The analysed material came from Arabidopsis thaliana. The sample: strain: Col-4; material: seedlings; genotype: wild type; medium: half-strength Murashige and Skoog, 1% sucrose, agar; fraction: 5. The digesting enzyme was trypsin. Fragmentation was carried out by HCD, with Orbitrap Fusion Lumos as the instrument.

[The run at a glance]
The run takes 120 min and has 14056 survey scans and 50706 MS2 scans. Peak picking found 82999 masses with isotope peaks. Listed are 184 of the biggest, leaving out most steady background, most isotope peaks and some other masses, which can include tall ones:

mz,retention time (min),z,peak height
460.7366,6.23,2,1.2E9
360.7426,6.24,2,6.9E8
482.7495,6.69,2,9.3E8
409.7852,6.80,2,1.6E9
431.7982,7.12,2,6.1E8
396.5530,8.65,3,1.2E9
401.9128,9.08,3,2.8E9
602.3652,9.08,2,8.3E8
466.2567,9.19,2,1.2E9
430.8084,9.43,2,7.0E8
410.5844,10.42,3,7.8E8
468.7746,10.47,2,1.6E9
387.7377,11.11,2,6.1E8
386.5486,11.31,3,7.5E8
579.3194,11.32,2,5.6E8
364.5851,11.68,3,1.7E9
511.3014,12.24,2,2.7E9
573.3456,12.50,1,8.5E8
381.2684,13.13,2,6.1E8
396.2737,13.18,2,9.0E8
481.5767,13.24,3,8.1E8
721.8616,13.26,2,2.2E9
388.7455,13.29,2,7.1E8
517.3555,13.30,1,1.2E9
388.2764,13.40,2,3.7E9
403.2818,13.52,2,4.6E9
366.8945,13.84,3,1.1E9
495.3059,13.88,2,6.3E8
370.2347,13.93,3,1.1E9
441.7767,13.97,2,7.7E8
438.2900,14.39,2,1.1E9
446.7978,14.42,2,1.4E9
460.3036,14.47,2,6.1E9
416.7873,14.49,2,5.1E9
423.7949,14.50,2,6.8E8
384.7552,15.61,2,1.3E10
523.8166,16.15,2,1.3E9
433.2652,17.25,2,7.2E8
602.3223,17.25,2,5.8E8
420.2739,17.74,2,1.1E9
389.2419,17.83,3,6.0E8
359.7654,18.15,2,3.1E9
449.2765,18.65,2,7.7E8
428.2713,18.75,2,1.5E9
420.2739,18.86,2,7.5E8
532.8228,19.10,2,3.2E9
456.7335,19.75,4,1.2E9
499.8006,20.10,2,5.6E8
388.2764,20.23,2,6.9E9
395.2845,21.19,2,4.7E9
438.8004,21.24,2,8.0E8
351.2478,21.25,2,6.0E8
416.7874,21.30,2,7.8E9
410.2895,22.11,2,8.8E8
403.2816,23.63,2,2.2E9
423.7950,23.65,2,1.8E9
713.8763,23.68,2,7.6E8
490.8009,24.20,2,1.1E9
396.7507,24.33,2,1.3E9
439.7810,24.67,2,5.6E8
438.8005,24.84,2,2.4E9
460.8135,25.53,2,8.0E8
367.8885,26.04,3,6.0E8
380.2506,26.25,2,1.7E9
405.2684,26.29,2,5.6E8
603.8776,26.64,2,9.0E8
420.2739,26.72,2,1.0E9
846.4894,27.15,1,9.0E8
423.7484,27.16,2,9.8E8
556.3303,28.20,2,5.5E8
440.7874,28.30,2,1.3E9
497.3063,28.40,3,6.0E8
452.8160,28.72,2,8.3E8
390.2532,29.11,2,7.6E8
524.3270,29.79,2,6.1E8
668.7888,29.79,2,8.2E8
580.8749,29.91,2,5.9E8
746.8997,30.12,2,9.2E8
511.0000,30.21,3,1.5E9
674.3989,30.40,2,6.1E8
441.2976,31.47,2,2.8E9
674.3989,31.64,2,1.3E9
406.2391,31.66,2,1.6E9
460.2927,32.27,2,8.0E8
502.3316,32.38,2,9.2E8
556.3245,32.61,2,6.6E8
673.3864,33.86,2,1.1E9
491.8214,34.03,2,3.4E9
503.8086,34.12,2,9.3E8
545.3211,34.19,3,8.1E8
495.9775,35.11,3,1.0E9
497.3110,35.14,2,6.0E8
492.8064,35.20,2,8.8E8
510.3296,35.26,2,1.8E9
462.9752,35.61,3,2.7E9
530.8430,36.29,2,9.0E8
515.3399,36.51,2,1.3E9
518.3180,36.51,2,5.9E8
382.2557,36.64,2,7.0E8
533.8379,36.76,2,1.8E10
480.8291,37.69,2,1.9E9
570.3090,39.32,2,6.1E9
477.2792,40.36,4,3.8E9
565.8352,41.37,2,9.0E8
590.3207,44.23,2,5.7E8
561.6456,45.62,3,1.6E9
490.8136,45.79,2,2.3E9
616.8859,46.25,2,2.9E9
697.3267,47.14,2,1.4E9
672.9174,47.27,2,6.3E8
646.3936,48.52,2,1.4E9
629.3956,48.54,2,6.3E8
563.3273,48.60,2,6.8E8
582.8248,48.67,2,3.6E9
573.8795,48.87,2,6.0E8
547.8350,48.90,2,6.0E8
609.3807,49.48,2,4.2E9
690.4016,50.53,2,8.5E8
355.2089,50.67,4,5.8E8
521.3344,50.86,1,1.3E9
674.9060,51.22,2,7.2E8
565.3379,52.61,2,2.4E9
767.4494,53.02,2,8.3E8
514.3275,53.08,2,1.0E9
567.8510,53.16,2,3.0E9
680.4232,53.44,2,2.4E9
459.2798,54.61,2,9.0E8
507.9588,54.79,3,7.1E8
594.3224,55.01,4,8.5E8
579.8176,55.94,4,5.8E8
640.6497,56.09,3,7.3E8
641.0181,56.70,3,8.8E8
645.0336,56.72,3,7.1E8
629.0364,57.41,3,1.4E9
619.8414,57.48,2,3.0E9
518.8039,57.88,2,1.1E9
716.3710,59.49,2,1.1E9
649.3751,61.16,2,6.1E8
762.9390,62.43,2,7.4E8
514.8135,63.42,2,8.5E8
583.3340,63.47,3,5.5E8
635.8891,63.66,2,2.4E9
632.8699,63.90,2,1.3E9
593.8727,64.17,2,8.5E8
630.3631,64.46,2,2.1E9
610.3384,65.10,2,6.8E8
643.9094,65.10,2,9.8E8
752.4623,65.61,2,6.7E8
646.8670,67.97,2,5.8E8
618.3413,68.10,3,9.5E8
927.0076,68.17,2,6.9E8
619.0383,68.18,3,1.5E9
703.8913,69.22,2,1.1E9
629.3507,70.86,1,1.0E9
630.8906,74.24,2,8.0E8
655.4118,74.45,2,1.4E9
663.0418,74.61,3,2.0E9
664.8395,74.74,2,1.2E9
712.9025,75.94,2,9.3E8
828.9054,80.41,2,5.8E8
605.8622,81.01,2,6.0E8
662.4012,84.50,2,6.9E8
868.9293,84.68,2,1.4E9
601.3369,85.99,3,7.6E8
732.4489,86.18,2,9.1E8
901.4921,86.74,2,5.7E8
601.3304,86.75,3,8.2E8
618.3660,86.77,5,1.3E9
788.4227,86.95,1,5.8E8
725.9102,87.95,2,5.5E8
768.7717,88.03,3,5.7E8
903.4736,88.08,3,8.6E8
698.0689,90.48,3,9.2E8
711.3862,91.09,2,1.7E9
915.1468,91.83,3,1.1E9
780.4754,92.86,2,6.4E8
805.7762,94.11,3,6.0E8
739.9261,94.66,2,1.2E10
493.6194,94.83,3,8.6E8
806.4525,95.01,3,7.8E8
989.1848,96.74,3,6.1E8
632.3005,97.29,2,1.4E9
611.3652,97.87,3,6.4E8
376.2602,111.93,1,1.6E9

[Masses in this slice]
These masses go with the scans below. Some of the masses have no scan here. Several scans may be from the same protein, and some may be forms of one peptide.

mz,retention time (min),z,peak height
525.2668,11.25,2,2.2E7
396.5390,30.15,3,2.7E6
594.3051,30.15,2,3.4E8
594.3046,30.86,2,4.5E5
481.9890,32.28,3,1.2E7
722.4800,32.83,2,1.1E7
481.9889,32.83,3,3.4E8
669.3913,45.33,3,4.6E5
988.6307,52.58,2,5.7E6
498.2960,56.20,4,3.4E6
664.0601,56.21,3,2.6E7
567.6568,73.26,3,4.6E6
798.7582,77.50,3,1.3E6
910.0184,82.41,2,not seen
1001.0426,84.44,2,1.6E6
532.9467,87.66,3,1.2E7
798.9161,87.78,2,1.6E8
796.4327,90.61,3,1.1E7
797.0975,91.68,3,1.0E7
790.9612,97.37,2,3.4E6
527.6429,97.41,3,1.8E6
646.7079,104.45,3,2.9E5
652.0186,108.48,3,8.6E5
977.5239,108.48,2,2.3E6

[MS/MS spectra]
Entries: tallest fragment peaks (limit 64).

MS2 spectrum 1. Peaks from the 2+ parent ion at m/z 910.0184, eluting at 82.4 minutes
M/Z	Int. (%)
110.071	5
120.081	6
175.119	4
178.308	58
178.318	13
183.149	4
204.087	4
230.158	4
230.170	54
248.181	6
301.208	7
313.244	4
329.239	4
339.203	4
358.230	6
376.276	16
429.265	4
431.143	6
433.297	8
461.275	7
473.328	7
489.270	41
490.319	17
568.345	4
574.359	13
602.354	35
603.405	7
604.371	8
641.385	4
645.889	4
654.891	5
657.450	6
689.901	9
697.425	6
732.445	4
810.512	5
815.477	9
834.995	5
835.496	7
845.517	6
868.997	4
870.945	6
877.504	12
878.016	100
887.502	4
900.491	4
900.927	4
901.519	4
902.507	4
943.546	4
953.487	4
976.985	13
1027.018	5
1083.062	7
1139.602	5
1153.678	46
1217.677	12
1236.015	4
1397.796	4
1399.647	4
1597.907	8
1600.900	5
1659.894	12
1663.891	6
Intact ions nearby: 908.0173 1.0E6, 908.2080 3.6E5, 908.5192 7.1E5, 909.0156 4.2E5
Interpretation: (+229.16)-AGMIPLQM(+15.99)ELGGK(+229.16)
ID confidence: 99%
Also possible: -
Peak annotations: 878.02 -> prec-CH4SO++, 230.17 -> intact tag, 1153.68 -> y9-CH4SO+, 489.27 -> b3+, 602.35 -> b4+, 490.32 -> y3+, 376.28 -> y1+, 574.36 -> a4+, 1217.68 -> y9+, 433.30 -> y2+, 461.28 -> a3+, 603.41 -> y4+, 301.21 -> b1+, 358.23 -> b2+, 732.45 -> y5+, 339.20 -> internal-PLQ, 1397.80 -> y11-CH4SO+, 943.55 -> y7-CH4SO+

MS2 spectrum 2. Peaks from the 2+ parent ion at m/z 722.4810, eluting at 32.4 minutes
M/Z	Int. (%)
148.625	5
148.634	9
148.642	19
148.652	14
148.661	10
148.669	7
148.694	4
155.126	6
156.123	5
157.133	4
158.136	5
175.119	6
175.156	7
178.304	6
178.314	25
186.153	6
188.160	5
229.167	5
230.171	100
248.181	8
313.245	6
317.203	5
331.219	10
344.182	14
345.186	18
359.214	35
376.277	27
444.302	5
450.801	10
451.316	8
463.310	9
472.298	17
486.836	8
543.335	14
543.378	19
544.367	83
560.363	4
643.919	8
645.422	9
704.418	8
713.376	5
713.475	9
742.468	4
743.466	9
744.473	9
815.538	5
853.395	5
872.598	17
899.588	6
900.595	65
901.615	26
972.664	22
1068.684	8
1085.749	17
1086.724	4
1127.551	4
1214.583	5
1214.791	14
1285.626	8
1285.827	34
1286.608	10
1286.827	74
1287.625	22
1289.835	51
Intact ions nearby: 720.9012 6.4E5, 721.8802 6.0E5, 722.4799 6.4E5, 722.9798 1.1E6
Interpretation: (+229.16)-EIAK(+229.16)PAK(+229.16)
ID confidence: 99%
Also possible: -
Peak annotations: 230.17 -> intact tag, 544.37 -> y3+, 900.60 -> b4+, 359.21 -> b1+, 376.28 -> y1+, 972.66 -> y5+, 543.38 -> y6++, 872.60 -> a4+, 1085.75 -> y6+, 472.30 -> b2+, 543.34 -> b3+, 331.22 -> a1+, 450.80 -> b4++, 713.48 -> prec-H2O++, 451.32 -> y4++, 1068.68 -> b6+, 486.84 -> y5++, 444.30 -> a2+

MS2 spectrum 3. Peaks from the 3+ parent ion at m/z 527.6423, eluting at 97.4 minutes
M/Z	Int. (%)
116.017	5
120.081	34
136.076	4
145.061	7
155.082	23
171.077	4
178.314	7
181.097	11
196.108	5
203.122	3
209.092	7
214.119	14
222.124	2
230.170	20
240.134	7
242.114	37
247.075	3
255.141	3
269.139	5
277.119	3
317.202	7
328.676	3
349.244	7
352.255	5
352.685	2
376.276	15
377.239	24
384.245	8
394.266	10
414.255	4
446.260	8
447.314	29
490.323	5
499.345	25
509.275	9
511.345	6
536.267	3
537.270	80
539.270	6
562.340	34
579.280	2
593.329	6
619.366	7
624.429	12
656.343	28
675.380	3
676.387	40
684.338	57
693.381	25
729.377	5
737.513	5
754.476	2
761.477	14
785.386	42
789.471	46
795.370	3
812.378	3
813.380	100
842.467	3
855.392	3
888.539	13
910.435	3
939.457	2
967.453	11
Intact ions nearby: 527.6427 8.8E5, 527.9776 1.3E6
Interpretation: (+229.16)-FIEGLVMDAK(+229.16)
ID confidence: 99%
Also possible: -
Peak annotations: 789.47 -> b5+, 676.39 -> b4+, 120.08 -> imm F, 562.34 -> y3+, 447.31 -> y2+, 693.38 -> y4+, 377.24 -> b1+, 230.17 -> intact tag, 376.28 -> y1+, 761.48 -> a5+, 888.54 -> b6+, 349.24 -> a1+, 619.37 -> b3+, 490.32 -> b2+

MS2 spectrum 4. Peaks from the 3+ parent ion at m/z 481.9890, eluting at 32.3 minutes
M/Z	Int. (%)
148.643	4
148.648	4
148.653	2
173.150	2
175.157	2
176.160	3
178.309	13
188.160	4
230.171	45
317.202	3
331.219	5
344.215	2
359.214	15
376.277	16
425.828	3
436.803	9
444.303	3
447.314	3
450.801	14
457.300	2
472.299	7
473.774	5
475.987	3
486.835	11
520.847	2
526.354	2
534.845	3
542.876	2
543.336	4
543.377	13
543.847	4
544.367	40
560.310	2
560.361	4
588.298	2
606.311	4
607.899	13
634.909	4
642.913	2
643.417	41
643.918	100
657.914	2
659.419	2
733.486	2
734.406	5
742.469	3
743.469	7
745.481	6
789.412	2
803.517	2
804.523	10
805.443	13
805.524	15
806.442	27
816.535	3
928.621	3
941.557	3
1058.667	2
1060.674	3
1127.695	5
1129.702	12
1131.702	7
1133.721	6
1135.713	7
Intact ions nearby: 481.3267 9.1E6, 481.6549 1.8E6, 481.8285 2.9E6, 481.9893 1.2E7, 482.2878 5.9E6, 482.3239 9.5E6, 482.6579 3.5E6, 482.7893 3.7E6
Same neutral mass as scan 2, at another charge and at about the same time. Recurring here: that scan's b1+, b2+, b3+, b4++, y1+, y3+, y5++ and y6++.
Interpretation: (+229.16)-EIAK(+229.16)PAK(+229.16)
ID confidence: 99%
Also possible: -
Peak annotations: 230.17 -> intact tag, 544.37 -> y3+, 376.28 -> y1+, 359.21 -> b1+, 450.80 -> b4++, 543.38 -> y6++, 486.84 -> y5++, 472.30 -> b2+, 331.22 -> a1+, 543.34 -> b3+, 534.85 -> b6++, 447.31 -> y2+, 475.99 -> prec-H2O+++, 444.30 -> a2+, 526.35 -> y3-H2O+

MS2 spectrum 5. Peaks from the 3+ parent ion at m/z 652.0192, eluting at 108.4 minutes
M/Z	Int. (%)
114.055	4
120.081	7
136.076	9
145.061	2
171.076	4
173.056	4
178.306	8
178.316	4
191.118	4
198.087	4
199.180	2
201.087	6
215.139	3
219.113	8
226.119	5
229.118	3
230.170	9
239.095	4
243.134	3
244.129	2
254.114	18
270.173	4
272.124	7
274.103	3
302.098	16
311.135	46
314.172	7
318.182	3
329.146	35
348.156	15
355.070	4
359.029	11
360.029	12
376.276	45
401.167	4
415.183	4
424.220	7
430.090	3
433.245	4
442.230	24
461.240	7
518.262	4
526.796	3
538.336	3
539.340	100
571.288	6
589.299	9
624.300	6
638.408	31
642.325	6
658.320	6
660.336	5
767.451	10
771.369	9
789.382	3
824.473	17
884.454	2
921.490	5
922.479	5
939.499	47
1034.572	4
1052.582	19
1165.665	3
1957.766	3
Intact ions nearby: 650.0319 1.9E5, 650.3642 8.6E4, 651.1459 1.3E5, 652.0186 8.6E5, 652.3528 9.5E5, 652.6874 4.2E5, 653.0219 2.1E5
Interpretation: (+42.01)-AGTGLFAEILDGEVYK(+229.16)
ID confidence: 99%
Also possible: -
Peak annotations: 539.34 -> y2+, 939.50 -> y6+, 311.14 -> b4-H2O+, 376.28 -> y1+, 329.15 -> b4+, 638.41 -> y3+, 442.23 -> b5+, 1052.58 -> y7+, 254.11 -> b3-H2O+, 824.47 -> y5+, 302.10 -> internal-DGE, 348.16 -> internal-FAE, 767.45 -> y4+, 230.17 -> intact tag, 136.08 -> imm Y, 589.30 -> b6+, 771.37 -> b8-H2O+, 219.11 -> internal-FA, 424.22 -> b5-H2O+, 272.12 -> b3+, 314.17 -> internal-AEI, 120.08 -> imm F, 461.24 -> internal-LFAE, 201.09 -> internal-AE, 571.29 -> b6-H2O+, 642.33 -> b7-H2O+, 922.48 -> y6-NH3+, 660.34 -> b7+, 921.49 -> y6-H2O+, 401.17 -> internal-DGEV, 114.06 -> b1+, 171.08 -> b2+, 191.12 -> internal-FA-CO, 415.18 -> internal-LDGE, 270.17 -> y2++, 173.06 -> internal-DG, 1034.57 -> y7-H2O+, 526.80 -> y7++, 215.14 -> internal-EI-CO, 243.13 -> internal-EI, 229.12 -> internal-LD, 789.38 -> b8+, 318.18 -> internal-GLF, 1165.67 -> y8+, 145.06 -> internal-DG-CO, 244.13 -> a3+, 884.45 -> b9-H2O+

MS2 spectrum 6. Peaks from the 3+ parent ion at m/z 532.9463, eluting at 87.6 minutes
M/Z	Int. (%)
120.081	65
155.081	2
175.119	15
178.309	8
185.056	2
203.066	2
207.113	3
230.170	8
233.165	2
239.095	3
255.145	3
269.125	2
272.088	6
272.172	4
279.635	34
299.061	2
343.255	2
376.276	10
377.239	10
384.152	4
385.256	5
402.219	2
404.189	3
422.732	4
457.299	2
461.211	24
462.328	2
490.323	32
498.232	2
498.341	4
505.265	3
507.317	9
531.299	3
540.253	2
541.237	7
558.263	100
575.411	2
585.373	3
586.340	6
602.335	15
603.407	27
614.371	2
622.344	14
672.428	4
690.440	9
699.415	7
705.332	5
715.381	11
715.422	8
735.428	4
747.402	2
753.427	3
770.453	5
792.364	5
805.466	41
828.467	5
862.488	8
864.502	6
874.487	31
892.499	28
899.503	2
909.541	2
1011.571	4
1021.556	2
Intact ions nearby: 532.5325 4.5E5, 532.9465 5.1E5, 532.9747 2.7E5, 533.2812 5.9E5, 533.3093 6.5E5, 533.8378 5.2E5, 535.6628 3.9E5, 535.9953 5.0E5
Interpretation: (+229.16)-FLLSDSFPGNDR
ID confidence: 99%
Also possible: -
Peak annotations: 558.26 -> y5+, 120.08 -> imm F, 805.47 -> b5+, 279.64 -> y5++, 490.32 -> b2+, 874.49 -> b6-H2O+, 892.50 -> b6+, 603.41 -> b3+, 461.21 -> y4+, 175.12 -> y1+, 377.24 -> b1+, 690.44 -> b4+, 230.17 -> intact tag, 541.24 -> y5-NH3+, 864.50 -> a6+, 792.36 -> y7+, 705.33 -> y6+, 384.15 -> internal-PGND, 672.43 -> b4-H2O+, 404.19 -> y3+, 462.33 -> a2+, 575.41 -> a3+, 540.25 -> y5-H2O+, 203.07 -> internal-SD, 185.06 -> internal-SD-H2O, 1021.56 -> b7-H2O+, 155.08 -> internal-PG, 269.13 -> internal-PGN

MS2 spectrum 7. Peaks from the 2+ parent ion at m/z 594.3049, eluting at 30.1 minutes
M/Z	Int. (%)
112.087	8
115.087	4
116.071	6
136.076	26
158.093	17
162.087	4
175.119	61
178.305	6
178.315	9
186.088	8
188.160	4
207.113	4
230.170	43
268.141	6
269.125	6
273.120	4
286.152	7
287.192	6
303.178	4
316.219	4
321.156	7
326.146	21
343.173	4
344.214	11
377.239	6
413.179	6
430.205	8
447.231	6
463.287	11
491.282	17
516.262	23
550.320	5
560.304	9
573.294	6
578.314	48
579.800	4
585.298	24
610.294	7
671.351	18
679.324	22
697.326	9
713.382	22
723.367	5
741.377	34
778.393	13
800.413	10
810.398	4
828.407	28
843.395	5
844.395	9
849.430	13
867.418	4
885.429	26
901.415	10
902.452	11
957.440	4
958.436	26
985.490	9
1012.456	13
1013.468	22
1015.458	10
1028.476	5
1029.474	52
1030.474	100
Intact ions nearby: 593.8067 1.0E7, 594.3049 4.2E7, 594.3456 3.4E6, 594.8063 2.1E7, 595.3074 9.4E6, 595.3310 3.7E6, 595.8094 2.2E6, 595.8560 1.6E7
Interpretation: (+229.16)-GGFSYSGQR
ID confidence: 99%
Also possible: -
Peak annotations: 175.12 -> y1+, 578.31 -> b4+, 230.17 -> intact tag, 741.38 -> b5+, 828.41 -> b6+, 136.08 -> imm Y, 885.43 -> b7+, 585.30 -> prec-H2O++, 713.38 -> a5+, 158.09 -> y1-NH3+, 491.28 -> b3+, 344.21 -> b2+, 463.29 -> a3+, 800.41 -> a6+, 901.42 -> y8+, 844.40 -> y7+, 697.33 -> y6+, 560.30 -> b4-H2O+, 186.09 -> internal-GQ, 112.09 -> imm R-NH3, 430.21 -> y4-NH3+, 286.15 -> y2-NH3+, 610.29 -> y5+, 287.19 -> b1+, 447.23 -> y4+, 550.32 -> a4+, 723.37 -> b5-H2O+, 867.42 -> b7-H2O+, 343.17 -> y3-NH3+, 810.40 -> b6-H2O+, 303.18 -> y2+, 273.12 -> internal-SGQ, 316.22 -> a2+

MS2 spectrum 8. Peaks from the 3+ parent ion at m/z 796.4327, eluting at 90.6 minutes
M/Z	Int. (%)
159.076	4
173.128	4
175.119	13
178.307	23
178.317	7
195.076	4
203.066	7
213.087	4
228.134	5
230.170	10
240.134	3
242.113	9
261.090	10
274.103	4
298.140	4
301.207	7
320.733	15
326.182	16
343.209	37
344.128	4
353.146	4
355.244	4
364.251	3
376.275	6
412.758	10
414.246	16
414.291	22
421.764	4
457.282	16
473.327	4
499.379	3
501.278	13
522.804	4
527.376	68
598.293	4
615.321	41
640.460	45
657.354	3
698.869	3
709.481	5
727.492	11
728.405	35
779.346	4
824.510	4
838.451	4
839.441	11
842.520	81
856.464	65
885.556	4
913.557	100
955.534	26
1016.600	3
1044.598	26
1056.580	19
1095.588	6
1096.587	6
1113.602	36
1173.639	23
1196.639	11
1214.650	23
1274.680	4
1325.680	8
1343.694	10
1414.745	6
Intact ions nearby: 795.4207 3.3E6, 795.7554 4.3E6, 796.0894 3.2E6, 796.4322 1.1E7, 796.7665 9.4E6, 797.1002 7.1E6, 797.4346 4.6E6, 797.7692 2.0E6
Interpretation: (+229.16)-AILISDAMETGTVQINSAPAR
ID confidence: 99%
Also possible: -
Peak annotations: 913.56 -> b7+, 842.52 -> b6+, 527.38 -> b3+, 856.46 -> y8+, 640.46 -> b4+, 615.32 -> y6+, 343.21 -> y3+, 1113.60 -> y11+, 728.41 -> y7+, 955.53 -> y9+, 1044.60 -> b8+, 1173.64 -> b9+, 1214.65 -> y12+, 414.29 -> b2+, 1056.58 -> y10+, 326.18 -> y3-NH3+, 414.25 -> y4+, 175.12 -> y1+, 501.28 -> y5+, 839.44 -> y8-NH3+, 727.49 -> b5+, 1196.64 -> y12-H2O+, 230.17 -> intact tag, 1343.69 -> y13+, 261.09 -> internal-ME, 1325.68 -> y13-H2O+, 203.07 -> internal-SD, 301.21 -> b1+, 1096.59 -> y11-H2O+ isotope, 1414.75 -> b12-H2O+, 1095.59 -> y11-H2O+, 709.48 -> b5-H2O+, 228.13 -> internal-VQ, 824.51 -> b6-H2O+, 1274.68 -> b10+, 598.29 -> y6-NH3+, 838.45 -> y8-H2O+, 159.08 -> internal-TG, 274.10 -> internal-SDA, 885.56 -> a7+, 240.13 -> internal-APA, 499.38 -> a3+, 1016.60 -> a8+

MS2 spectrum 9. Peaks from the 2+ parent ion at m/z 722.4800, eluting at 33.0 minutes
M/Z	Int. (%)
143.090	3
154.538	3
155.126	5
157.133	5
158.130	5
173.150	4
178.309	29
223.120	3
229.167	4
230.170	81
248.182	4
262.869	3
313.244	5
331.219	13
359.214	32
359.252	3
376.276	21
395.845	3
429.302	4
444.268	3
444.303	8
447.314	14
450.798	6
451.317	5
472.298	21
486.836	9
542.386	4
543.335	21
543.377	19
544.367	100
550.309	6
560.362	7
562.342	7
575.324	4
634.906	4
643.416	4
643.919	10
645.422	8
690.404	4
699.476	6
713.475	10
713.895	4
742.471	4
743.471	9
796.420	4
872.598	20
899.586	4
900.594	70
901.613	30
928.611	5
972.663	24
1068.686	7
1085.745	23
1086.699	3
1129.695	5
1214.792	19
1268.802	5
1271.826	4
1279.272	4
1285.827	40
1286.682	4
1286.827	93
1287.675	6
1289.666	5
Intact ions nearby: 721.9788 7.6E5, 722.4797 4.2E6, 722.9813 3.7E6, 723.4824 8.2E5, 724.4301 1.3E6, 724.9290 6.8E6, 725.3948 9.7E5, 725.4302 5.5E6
The same neutral mass as scan 4, at another charge. The peaks in common include scan 4's b2+, b3+, b4++, y1+, y2+, y3+, y5++ and y6++.
Interpretation: (+229.16)-EIAK(+229.16)PAK(+229.16)
ID confidence: 99%
Also possible: -
Peak annotations: 544.37 -> y3+, 230.17 -> intact tag, 900.59 -> b4+, 359.21 -> b1+, 972.66 -> y5+, 1085.75 -> y6+, 376.28 -> y1+, 543.34 -> b3+, 472.30 -> b2+, 872.60 -> a4+, 543.38 -> y6++, 447.31 -> y2+, 331.22 -> a1+, 713.48 -> prec-H2O++, 486.84 -> y5++, 444.30 -> a2+, 1068.69 -> b6+, 450.80 -> b4++, 451.32 -> y4++, 429.30 -> y2-H2O+, 542.39 -> internal-IAK(+229.16), 359.25 -> y1-NH3+

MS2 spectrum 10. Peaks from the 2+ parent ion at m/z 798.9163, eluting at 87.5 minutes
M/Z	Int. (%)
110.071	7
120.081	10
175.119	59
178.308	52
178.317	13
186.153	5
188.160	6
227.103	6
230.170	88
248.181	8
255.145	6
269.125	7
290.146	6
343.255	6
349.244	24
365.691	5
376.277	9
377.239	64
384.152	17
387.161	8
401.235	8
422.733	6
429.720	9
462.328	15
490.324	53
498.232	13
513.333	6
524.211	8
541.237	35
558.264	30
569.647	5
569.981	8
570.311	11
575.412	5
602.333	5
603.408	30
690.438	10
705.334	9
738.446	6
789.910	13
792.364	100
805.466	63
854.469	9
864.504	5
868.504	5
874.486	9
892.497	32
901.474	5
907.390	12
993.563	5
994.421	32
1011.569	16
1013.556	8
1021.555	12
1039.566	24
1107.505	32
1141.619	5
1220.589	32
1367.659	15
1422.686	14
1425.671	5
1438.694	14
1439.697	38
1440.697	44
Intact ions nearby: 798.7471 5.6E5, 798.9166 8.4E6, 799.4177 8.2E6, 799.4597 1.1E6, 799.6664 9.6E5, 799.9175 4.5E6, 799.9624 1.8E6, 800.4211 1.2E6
Same neutral mass as scan 6, at another charge and at about the same time. The peaks in common include that scan's b3+, b4+, b5+, b6+, y1+, y5+, y6+ and y7+.
Interpretation: (+229.16)-FLLSDSFPGNDR
ID confidence: 99%
Also possible: -
Peak annotations: 792.36 -> y7+, 230.17 -> intact tag, 377.24 -> b1+, 805.47 -> b5+, 175.12 -> y1+, 490.32 -> b2+, 541.24 -> y5-NH3+, 892.50 -> b6+, 1107.51 -> y10+, 1220.59 -> y11+, 994.42 -> y9+, 603.41 -> b3+, 558.26 -> y5+, 349.24 -> a1+, 1039.57 -> b7+, 384.15 -> internal-PGND, 1011.57 -> a7+, 462.33 -> a2+, 789.91 -> prec-H2O++, 907.39 -> y8+, 1021.56 -> b7-H2O+, 690.44 -> b4+, 120.08 -> imm F, 874.49 -> b6-H2O+, 705.33 -> y6+, 387.16 -> y3-NH3+, 269.13 -> internal-PGN, 290.15 -> y2+, 864.50 -> a6+, 575.41 -> a3+

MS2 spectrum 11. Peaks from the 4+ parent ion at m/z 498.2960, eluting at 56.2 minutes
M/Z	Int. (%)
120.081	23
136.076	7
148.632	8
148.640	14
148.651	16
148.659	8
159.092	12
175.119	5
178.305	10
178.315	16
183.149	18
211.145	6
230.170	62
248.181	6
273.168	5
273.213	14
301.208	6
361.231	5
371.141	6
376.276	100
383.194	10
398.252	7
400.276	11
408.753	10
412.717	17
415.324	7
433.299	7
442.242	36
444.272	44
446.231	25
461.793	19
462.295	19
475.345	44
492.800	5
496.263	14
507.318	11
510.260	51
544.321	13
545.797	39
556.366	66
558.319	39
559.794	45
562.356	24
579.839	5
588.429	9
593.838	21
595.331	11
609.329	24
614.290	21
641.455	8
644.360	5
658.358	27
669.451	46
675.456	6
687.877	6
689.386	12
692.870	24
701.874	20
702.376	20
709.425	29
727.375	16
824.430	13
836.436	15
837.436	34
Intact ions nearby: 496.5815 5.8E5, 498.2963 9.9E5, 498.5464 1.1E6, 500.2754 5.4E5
Interpretation: (+229.16)-DNK(+229.16)APMAESLVK(+229.16)
ID confidence: 99%
Also possible: -
Peak annotations: 376.28 -> y1+, 230.17 -> intact tag, 475.35 -> y2+, 444.27 -> b4++, 558.32 -> b6++, 658.36 -> b8++, 692.87 -> b9-H2O++, 593.84 -> b7++, 702.38 -> b9++ isotope, 701.87 -> b9++, 408.75 -> b3++, 588.43 -> y3+, 675.46 -> y4+, 492.80 -> b5++

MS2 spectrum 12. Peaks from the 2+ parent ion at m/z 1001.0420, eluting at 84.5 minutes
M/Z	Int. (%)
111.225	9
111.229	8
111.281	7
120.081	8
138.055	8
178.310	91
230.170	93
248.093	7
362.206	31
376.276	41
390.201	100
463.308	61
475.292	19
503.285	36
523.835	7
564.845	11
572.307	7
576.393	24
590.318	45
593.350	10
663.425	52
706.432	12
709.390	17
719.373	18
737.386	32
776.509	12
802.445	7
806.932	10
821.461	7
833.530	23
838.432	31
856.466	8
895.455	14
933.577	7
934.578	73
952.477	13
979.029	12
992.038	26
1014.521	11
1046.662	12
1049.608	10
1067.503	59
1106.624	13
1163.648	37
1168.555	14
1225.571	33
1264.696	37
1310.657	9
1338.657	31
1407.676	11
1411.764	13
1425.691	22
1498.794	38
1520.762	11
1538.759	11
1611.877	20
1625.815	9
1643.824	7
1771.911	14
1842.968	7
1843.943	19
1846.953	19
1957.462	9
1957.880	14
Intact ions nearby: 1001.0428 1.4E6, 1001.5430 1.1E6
Interpretation: (+229.16)-C(+57.02)ISFTGGDTGISISK(+229.16)
ID confidence: 99%
Also possible: -
Peak annotations: 390.20 -> b1+, 230.17 -> intact tag, 934.58 -> y7+, 463.31 -> y2+, 1067.50 -> b8+, 663.43 -> y4+, 590.32 -> b3+, 376.28 -> y1+, 1498.79 -> y13+, 1264.70 -> y11+, 1163.65 -> y10+, 503.29 -> b2+, 1225.57 -> b10+, 737.39 -> b4+, 1338.66 -> b11+, 362.21 -> a1+, 838.43 -> b5+, 992.04 -> prec-H2O++, 576.39 -> y3+, 833.53 -> y6+, 1425.69 -> b12+, 1611.88 -> y14+, 475.29 -> a2+, 719.37 -> b4-H2O+, 709.39 -> a4+, 895.46 -> b6+, 1168.56 -> b9+, 1106.62 -> y9+, 1411.76 -> y12+, 952.48 -> b7+, 776.51 -> y5+, 1520.76 -> b13-H2O+, 1407.68 -> b12-H2O+, 1049.61 -> y8+, 1625.82 -> b14+, 1310.66 -> a11+, 120.08 -> imm F, 572.31 -> b3-H2O+

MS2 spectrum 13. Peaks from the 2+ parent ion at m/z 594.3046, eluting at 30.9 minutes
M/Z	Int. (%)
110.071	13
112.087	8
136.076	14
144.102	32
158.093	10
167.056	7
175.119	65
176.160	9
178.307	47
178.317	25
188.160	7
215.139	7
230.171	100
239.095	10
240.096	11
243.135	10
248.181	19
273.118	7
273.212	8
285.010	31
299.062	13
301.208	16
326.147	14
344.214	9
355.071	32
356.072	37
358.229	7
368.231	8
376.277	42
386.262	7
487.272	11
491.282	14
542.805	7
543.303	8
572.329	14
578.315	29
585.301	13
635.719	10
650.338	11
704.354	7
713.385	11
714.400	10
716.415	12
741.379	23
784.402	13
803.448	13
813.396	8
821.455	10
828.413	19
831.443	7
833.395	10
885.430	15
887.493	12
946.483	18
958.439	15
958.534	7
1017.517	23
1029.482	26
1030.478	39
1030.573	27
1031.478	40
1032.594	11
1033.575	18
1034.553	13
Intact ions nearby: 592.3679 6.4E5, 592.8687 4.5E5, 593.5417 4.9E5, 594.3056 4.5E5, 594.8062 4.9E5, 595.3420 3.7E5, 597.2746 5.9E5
The same precursor as scan 7. Shared peaks include that scan's b2+, b3+, b4+, b5+, b6+, b7+ and y1+.
Interpretation: (+229.16)-GGFSYSGQR
ID confidence: 99%
Also possible: -
Peak annotations: 230.17 -> intact tag, 175.12 -> y1+, 578.32 -> b4+, 741.38 -> b5+, 828.41 -> b6+, 885.43 -> b7+, 491.28 -> b3+, 136.08 -> imm Y, 585.30 -> prec-H2O++, 713.39 -> a5+, 158.09 -> y1-NH3+, 344.21 -> b2+, 112.09 -> imm R-NH3

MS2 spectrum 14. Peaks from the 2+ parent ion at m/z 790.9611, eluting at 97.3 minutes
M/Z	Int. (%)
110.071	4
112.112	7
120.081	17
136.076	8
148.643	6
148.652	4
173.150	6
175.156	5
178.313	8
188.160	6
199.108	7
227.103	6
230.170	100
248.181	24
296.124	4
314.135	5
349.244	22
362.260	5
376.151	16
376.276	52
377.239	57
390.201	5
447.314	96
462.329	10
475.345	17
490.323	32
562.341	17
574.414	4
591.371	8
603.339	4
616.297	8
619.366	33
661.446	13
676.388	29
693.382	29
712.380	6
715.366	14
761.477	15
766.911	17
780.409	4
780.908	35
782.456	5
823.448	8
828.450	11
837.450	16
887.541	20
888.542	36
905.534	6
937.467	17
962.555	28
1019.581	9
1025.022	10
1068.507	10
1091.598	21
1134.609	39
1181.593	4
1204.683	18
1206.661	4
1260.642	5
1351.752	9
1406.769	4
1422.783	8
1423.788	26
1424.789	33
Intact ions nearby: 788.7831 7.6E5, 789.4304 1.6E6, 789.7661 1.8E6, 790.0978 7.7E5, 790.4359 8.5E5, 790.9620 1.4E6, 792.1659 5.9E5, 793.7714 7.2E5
Same neutral mass as scan 3, at another charge and at about the same time. Shared peaks include scan 3's b2+, b3+, b4+, b6+, y1+, y2+, y3+ and y4+.
Interpretation: (+229.16)-FIEGLVMDAK(+229.16)
ID confidence: 99%
Also possible: -
Peak annotations: 230.17 -> intact tag, 447.31 -> y2+, 377.24 -> b1+, 376.28 -> y1+, 1134.61 -> b8+, 888.54 -> b6+, 619.37 -> b3+, 490.32 -> b2+, 676.39 -> b4+, 693.38 -> y4+, 962.56 -> y7+, 349.24 -> a1+, 1091.60 -> y8+, 1204.68 -> y9+, 562.34 -> y3+, 120.08 -> imm F, 462.33 -> a2+, 1019.58 -> b7+, 591.37 -> a3+, 905.53 -> y6+

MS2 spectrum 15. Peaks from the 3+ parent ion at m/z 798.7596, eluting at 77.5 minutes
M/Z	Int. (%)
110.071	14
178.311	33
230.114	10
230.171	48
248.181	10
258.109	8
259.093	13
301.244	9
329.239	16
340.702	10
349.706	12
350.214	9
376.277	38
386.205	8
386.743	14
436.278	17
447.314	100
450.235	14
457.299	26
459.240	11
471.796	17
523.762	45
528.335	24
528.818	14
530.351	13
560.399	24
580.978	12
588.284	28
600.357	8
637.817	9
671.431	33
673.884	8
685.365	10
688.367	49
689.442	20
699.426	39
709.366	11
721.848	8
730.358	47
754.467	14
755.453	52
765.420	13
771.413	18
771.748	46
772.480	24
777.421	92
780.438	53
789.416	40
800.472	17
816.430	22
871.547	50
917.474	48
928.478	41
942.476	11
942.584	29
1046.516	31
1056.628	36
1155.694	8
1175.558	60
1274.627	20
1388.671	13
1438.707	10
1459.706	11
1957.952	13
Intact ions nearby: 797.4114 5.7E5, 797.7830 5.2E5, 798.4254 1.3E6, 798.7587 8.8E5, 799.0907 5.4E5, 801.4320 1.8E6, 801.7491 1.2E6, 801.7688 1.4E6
Interpretation: (+229.16)-VQAC(+57.02)TQEEVNAVM(+15.99)ELAK(+229.16)
ID confidence: 90%
Also possible: -
Peak annotations: 447.31 -> y2+, 777.42 -> prec-CH4SO+++, 1175.56 -> b8+, 871.55 -> y6-CH4SO+, 688.37 -> b4+, 230.17 -> intact tag, 917.47 -> b6+, 789.42 -> b5+, 376.28 -> y1+, 1056.63 -> y8-CH4SO+, 671.43 -> y4-H2O+, 1046.52 -> b7+, 942.58 -> y7-CH4SO+, 457.30 -> b2+, 560.40 -> y3+, 772.48 -> y5-CH4SO+, 528.34 -> b3+, 689.44 -> y4+, 1274.63 -> b9+, 329.24 -> b1+, 1388.67 -> b10+, 1459.71 -> b11+, 301.24 -> a1+, 1155.69 -> y9-CH4SO+

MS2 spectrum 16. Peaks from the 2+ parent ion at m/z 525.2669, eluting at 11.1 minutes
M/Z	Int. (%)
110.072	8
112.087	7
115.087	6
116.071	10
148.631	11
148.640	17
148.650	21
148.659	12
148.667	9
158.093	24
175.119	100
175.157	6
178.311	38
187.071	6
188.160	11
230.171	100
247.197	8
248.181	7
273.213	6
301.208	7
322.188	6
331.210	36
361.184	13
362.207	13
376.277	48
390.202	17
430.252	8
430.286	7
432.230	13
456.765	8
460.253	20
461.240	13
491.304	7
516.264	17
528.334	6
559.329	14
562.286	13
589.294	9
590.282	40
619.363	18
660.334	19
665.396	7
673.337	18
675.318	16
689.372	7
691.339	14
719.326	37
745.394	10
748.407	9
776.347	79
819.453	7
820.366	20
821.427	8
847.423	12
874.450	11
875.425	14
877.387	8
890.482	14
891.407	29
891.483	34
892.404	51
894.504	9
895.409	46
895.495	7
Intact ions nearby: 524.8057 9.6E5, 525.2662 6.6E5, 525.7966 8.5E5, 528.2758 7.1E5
Interpretation: (+229.16)-C(+57.02)AEEGVR
ID confidence: 99%
Also possible: -
Peak annotations: 175.12 -> y1+, 230.17 -> intact tag, 776.35 -> b5+, 590.28 -> b3+, 719.33 -> b4+, 331.21 -> y3+, 158.09 -> y1-NH3+, 460.25 -> y4+, 660.33 -> y6+, 390.20 -> b1+, 516.26 -> prec-H2O++, 461.24 -> b2+, 562.29 -> a3+, 362.21 -> a1+, 589.29 -> y5+, 112.09 -> imm R-NH3

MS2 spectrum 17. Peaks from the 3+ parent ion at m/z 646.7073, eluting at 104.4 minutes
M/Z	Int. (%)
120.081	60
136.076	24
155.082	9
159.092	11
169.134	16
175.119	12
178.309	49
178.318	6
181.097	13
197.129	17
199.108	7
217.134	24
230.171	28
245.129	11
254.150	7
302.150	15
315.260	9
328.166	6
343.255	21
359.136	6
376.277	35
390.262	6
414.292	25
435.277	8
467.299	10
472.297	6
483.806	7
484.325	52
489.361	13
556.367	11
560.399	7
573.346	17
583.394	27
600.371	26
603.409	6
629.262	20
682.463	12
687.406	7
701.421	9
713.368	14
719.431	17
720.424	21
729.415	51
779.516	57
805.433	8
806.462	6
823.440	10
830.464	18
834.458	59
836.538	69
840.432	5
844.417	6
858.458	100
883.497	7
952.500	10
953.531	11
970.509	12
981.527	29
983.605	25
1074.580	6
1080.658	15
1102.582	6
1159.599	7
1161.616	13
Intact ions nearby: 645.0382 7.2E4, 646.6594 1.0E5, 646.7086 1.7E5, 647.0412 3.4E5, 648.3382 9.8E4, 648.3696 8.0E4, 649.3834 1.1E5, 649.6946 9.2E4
Interpretation: (+229.16)-IAWEEPFGPVVPVLR
ID confidence: 99%
Also possible: -
Peak annotations: 858.46 -> b5+, 836.54 -> y8+, 120.08 -> imm F, 779.52 -> y7+, 484.33 -> y4+, 729.42 -> b4+, 230.17 -> intact tag, 583.39 -> y5+, 600.37 -> b3+, 414.29 -> b2+, 983.61 -> y9+, 217.13 -> internal-PF-CO, 343.26 -> b1+, 830.46 -> a5+, 197.13 -> internal-PV, 169.13 -> internal-PV-CO, 1080.66 -> y10+, 302.15 -> internal-PFG, 175.12 -> y1+, 682.46 -> y6+, 245.13 -> internal-PF, 159.09 -> imm W, 467.30 -> y4-NH3+, 315.26 -> a1+, 155.08 -> internal-GP, 701.42 -> a4+, 1159.60 -> b8+, 254.15 -> internal-GPV, 1074.58 -> a7+, 390.26 -> y7++, 1102.58 -> b7+

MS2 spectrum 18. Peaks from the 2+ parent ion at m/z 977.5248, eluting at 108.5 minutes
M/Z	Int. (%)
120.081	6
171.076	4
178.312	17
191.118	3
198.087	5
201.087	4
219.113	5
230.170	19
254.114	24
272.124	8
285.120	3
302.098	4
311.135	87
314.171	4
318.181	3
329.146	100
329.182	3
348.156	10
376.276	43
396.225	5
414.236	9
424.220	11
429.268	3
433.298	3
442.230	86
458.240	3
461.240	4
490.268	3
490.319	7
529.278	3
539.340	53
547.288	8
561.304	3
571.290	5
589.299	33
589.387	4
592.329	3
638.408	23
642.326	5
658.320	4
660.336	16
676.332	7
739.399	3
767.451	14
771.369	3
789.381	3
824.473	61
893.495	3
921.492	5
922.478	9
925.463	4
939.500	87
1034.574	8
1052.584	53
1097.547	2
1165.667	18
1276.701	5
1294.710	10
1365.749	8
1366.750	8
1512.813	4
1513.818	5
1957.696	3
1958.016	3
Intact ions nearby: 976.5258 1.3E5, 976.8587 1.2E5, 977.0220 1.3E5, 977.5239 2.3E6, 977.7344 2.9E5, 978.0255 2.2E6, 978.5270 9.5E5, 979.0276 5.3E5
Same neutral mass as scan 5, in a different charge state and at about the same time. Shared peaks include that scan's y1+, y2+, y3+, y4+, y5+, y6+, y7+ and y8+.
Interpretation: (+42.01)-AGTGLFAEILDGEVYK(+229.16)
ID confidence: 99%
Also possible: -
Peak annotations: 329.15 -> b4+, 311.14 -> b4-H2O+, 939.50 -> y6+, 442.23 -> b5+, 824.47 -> y5+, 1052.58 -> y7+, 539.34 -> y2+, 376.28 -> y1+, 589.30 -> b6+, 254.11 -> b3-H2O+, 638.41 -> y3+, 230.17 -> intact tag, 1165.67 -> y8+, 660.34 -> b7+, 767.45 -> y4+, 424.22 -> b5-H2O+, 1294.71 -> y9+, 348.16 -> internal-FAE, 922.48 -> y6-NH3+, 414.24 -> a5+, 1366.75 -> y10+ isotope, 272.12 -> b3+, 1034.57 -> y7-H2O+, 1365.75 -> y10+, 120.08 -> imm F, 1513.82 -> y11+ isotope, 219.11 -> internal-FA, 1276.70 -> y9-H2O+, 921.49 -> y6-H2O+, 642.33 -> b7-H2O+, 571.29 -> b6-H2O+, 201.09 -> internal-AE, 171.08 -> b2+, 461.24 -> internal-LFAE, 302.10 -> internal-DGE, 1512.81 -> y11+, 314.17 -> internal-AEI, 771.37 -> b8-H2O+, 191.12 -> internal-FA-CO, 789.38 -> b8+, 318.18 -> internal-GLF, 561.30 -> a6+, 329.18 -> internal-GTGL

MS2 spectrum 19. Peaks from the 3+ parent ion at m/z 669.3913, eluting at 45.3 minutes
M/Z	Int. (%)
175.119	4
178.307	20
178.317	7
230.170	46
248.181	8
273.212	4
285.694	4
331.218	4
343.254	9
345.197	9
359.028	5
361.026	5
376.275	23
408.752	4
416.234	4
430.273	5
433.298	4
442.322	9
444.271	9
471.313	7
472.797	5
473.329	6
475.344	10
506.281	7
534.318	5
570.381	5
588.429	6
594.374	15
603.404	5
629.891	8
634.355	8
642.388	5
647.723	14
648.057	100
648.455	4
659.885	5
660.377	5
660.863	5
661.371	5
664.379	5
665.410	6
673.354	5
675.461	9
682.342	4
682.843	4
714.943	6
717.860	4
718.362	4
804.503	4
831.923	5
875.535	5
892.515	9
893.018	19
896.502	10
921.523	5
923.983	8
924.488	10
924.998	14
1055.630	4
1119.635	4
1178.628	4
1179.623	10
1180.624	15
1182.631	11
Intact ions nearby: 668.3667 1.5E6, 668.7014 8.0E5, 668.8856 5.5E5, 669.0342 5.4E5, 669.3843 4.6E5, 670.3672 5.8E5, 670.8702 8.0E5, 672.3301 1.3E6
Compared with scan 11, this peptide measures about 16.00 Da heavier. Recurring here: scan 11's b3++, b4++, y1+, y2+, y3+ and y4+.
Interpretation: (+229.16)-DNK(+229.16)APM(+15.99)AESLVK(+229.16)
ID confidence: 90%
Also possible: -
Peak annotations: 648.06 -> prec-CH4SO+++, 230.17 -> intact tag, 376.28 -> y1+, 475.34 -> y2+, 675.46 -> y4+, 444.27 -> b4++, 345.20 -> b1+, 588.43 -> y3+, 875.54 -> y6+, 1055.63 -> y8-CH4SO+, 804.50 -> y5+, 408.75 -> b3++, 1119.64 -> y8+

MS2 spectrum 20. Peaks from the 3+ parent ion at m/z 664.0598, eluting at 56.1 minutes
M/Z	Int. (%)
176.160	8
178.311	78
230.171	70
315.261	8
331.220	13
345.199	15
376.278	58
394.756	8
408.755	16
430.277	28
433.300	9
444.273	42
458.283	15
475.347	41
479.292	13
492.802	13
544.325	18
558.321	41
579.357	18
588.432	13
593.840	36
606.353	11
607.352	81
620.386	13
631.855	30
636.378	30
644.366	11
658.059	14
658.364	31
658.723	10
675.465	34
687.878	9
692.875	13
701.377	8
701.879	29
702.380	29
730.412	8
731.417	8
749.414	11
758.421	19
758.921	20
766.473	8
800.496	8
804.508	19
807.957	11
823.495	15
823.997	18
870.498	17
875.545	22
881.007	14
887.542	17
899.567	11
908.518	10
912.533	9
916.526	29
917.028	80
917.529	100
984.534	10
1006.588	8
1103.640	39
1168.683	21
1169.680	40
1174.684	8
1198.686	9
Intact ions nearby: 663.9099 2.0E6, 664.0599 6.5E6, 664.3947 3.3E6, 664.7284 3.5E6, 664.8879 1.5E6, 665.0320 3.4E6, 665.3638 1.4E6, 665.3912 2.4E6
Same neutral mass as scan 11, at another charge and at about the same time. Shared peaks include that scan's b6++, b7++, b8++, b9++, y1+, y2+, y3+ and y4+.
Interpretation: (+229.16)-DNK(+229.16)APMAESLVK(+229.16)
ID confidence: 99%
Also possible: -
Peak annotations: 230.17 -> intact tag, 376.28 -> y1+, 444.27 -> b4++, 558.32 -> b6++, 475.35 -> y2+, 1103.64 -> y8+, 593.84 -> b7++, 675.47 -> y4+, 658.36 -> b8++, 701.88 -> b9++, 702.38 -> b9++ isotope, 875.55 -> y6+, 758.92 -> b10++ isotope, 758.42 -> b10++, 804.51 -> y5+, 824.00 -> y11++ isotope, 887.54 -> b4+, 408.76 -> b3++, 345.20 -> b1+, 823.50 -> y11++, 658.06 -> prec-H2O+++, 692.88 -> b9-H2O++, 588.43 -> y3+, 492.80 -> b5++, 749.41 -> b10-H2O++, 807.96 -> b11++, 1174.68 -> y9+, 1006.59 -> y7+, 766.47 -> y10++

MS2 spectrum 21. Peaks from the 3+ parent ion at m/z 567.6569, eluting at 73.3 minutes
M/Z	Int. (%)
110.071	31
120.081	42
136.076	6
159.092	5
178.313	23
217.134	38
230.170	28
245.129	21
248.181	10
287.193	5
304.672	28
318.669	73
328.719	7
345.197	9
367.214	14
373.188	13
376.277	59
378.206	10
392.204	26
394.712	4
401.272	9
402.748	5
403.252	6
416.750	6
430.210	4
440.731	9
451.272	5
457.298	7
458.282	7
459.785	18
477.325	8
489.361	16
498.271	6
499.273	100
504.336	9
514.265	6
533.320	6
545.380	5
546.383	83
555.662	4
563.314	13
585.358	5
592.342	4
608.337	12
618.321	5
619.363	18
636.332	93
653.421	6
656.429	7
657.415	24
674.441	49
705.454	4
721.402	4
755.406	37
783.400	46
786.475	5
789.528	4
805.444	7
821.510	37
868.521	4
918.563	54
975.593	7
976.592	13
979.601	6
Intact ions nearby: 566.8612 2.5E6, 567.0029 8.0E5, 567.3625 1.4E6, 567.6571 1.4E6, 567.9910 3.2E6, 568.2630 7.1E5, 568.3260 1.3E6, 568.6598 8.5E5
Interpretation: (+229.16)-GPDHFPFQGLK(+229.16)
ID confidence: 99%
Also possible: -
Peak annotations: 499.27 -> b3+, 636.33 -> b4+, 546.38 -> y3+, 318.67 -> b4++, 376.28 -> y1+, 918.56 -> y6+, 674.44 -> y4+, 783.40 -> b5+, 120.08 -> imm F, 217.13 -> internal-FP-CO, 755.41 -> a5+, 821.51 -> y5+, 110.07 -> imm H, 230.17 -> intact tag, 392.20 -> b5++, 657.42 -> y4-NH3+, 245.13 -> internal-FP, 459.79 -> y6++, 489.36 -> y2+, 373.19 -> internal-PFQ, 608.34 -> a4+, 440.73 -> b6++, 656.43 -> y4-H2O+, 533.32 -> y7++, 514.27 -> b7++, 402.75 -> y5-NH3++, 451.27 -> y6-NH3++, 618.32 -> b4-H2O+, 287.19 -> b1+, 430.21 -> internal-PFQG

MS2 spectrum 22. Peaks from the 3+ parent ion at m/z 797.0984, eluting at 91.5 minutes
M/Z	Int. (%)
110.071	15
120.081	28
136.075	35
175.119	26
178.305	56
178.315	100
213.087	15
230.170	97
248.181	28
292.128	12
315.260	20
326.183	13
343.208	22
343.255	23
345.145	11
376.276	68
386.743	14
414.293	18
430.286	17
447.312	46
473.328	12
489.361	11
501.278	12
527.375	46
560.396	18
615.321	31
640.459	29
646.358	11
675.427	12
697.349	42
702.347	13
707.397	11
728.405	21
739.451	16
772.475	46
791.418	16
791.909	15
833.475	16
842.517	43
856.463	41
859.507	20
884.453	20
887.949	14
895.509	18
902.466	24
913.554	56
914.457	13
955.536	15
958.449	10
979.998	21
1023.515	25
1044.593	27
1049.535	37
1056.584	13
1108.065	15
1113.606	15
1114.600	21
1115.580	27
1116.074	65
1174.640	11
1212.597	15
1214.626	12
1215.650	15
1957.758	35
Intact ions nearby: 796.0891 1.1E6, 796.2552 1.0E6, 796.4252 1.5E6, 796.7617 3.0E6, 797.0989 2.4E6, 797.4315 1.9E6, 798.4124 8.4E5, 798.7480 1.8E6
Interpretation: (+229.16)-AILISDAMETGTVQINSAPAR at M+2
ID confidence: 98%
Also possible: -
Peak annotations: 230.17 -> intact tag, 913.55 -> b7+, 527.38 -> b3+, 842.52 -> b6+, 856.46 -> y8+, 615.32 -> y6+, 640.46 -> b4+, 1044.59 -> b8+, 175.12 -> y1+, 343.21 -> y3+, 728.41 -> y7+, 414.29 -> b2+, 1113.61 -> y11+, 955.54 -> y9+, 326.18 -> y3-NH3+, 1056.58 -> y10+, 501.28 -> y5+

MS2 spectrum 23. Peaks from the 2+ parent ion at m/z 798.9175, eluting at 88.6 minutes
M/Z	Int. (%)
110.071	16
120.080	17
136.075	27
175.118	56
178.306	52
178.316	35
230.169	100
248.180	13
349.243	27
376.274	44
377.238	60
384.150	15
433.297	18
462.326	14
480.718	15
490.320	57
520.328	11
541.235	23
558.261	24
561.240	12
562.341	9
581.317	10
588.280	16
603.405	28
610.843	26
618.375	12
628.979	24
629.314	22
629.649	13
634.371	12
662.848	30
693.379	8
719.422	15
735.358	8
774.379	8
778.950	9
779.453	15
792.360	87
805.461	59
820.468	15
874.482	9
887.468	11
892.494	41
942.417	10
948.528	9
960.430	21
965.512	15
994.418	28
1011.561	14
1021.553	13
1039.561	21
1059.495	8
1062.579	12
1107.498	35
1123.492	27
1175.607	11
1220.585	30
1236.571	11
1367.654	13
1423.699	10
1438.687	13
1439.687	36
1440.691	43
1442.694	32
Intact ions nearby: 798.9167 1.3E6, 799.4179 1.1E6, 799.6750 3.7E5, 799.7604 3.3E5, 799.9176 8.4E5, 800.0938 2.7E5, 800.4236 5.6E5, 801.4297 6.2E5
Same precursor as scan 10. Recurring here: that scan's b6+, b7+, y1+, y5+, y7+, y9+, y10+ and y11+.
Interpretation: (+229.16)-FLLSDSFPGNDR
ID confidence: 99%
Also possible: -
Peak annotations: 230.17 -> intact tag, 792.36 -> y7+, 377.24 -> b1+, 805.46 -> b5+, 490.32 -> b2+, 175.12 -> y1+, 892.49 -> b6+, 1107.50 -> y10+, 1220.59 -> y11+, 994.42 -> y9+, 603.41 -> b3+, 349.24 -> a1+, 558.26 -> y5+, 541.24 -> y5-NH3+, 1039.56 -> b7+, 120.08 -> imm F, 384.15 -> internal-PGND, 462.33 -> a2+, 1011.56 -> a7+, 1021.55 -> b7-H2O+, 874.48 -> b6-H2O+

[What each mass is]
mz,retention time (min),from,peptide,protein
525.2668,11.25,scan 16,(+229.16)-C(+57.02)AEEGVR,ALDH11A3
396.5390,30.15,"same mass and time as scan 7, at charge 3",(+229.16)-GGFSYSGQR,ALDH11A3
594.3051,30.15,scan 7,(+229.16)-GGFSYSGQR,ALDH11A3
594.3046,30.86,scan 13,(+229.16)-GGFSYSGQR,ALDH11A3
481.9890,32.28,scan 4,(+229.16)-EIAK(+229.16)PAK(+229.16),ALDH11A3
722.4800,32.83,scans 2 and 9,(+229.16)-EIAK(+229.16)PAK(+229.16),ALDH11A3
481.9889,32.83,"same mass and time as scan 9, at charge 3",(+229.16)-EIAK(+229.16)PAK(+229.16),ALDH11A3
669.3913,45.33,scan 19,(+229.16)-DNK(+229.16)APM(+15.99)AESLVK(+229.16),ALDH11A3
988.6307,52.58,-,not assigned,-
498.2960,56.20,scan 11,(+229.16)-DNK(+229.16)APMAESLVK(+229.16),ALDH11A3
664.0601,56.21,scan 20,(+229.16)-DNK(+229.16)APMAESLVK(+229.16),ALDH11A3
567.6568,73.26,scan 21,(+229.16)-GPDHFPFQGLK(+229.16),ALDH11A3
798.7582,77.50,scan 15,(+229.16)-VQAC(+57.02)TQEEVNAVM(+15.99)ELAK(+229.16),ALDH11A3
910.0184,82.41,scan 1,(+229.16)-AGMIPLQM(+15.99)ELGGK(+229.16),ALDH11A3
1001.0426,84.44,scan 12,(+229.16)-C(+57.02)ISFTGGDTGISISK(+229.16),ALDH11A3
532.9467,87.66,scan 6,(+229.16)-FLLSDSFPGNDR,ALDH11A3
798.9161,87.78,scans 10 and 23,(+229.16)-FLLSDSFPGNDR,ALDH11A3
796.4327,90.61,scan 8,(+229.16)-AILISDAMETGTVQINSAPAR,ALDH11A3
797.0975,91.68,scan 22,(+229.16)-AILISDAMETGTVQINSAPAR at M+2,ALDH11A3
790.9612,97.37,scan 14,(+229.16)-FIEGLVMDAK(+229.16),ALDH11A3
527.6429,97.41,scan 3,(+229.16)-FIEGLVMDAK(+229.16),ALDH11A3
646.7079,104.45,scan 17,(+229.16)-IAWEEPFGPVVPVLR,ALDH11A3
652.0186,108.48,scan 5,(+42.01)-AGTGLFAEILDGEVYK(+229.16),ALDH11A3
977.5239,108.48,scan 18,(+42.01)-AGTGLFAEILDGEVYK(+229.16),ALDH11A3

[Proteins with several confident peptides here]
- Scans 1, 2, 3, 4, 5, 6, 7, 8, 9, 10, 11, 12, 13, 14, 15, 16, 17, 18, 19, 20, 21, 22 and 23: 13 peptides of NADP-dependent glyceraldehyde-3-phosphate dehydrogenase (ALDH11A3, Q1WIQ6). These scans cover residues 2-17, 47-63, 90-108, 124-130, 137-148, 240-254, 256-268, 289-297, 347-356, 387-401 and 431-462 of its 496 residues.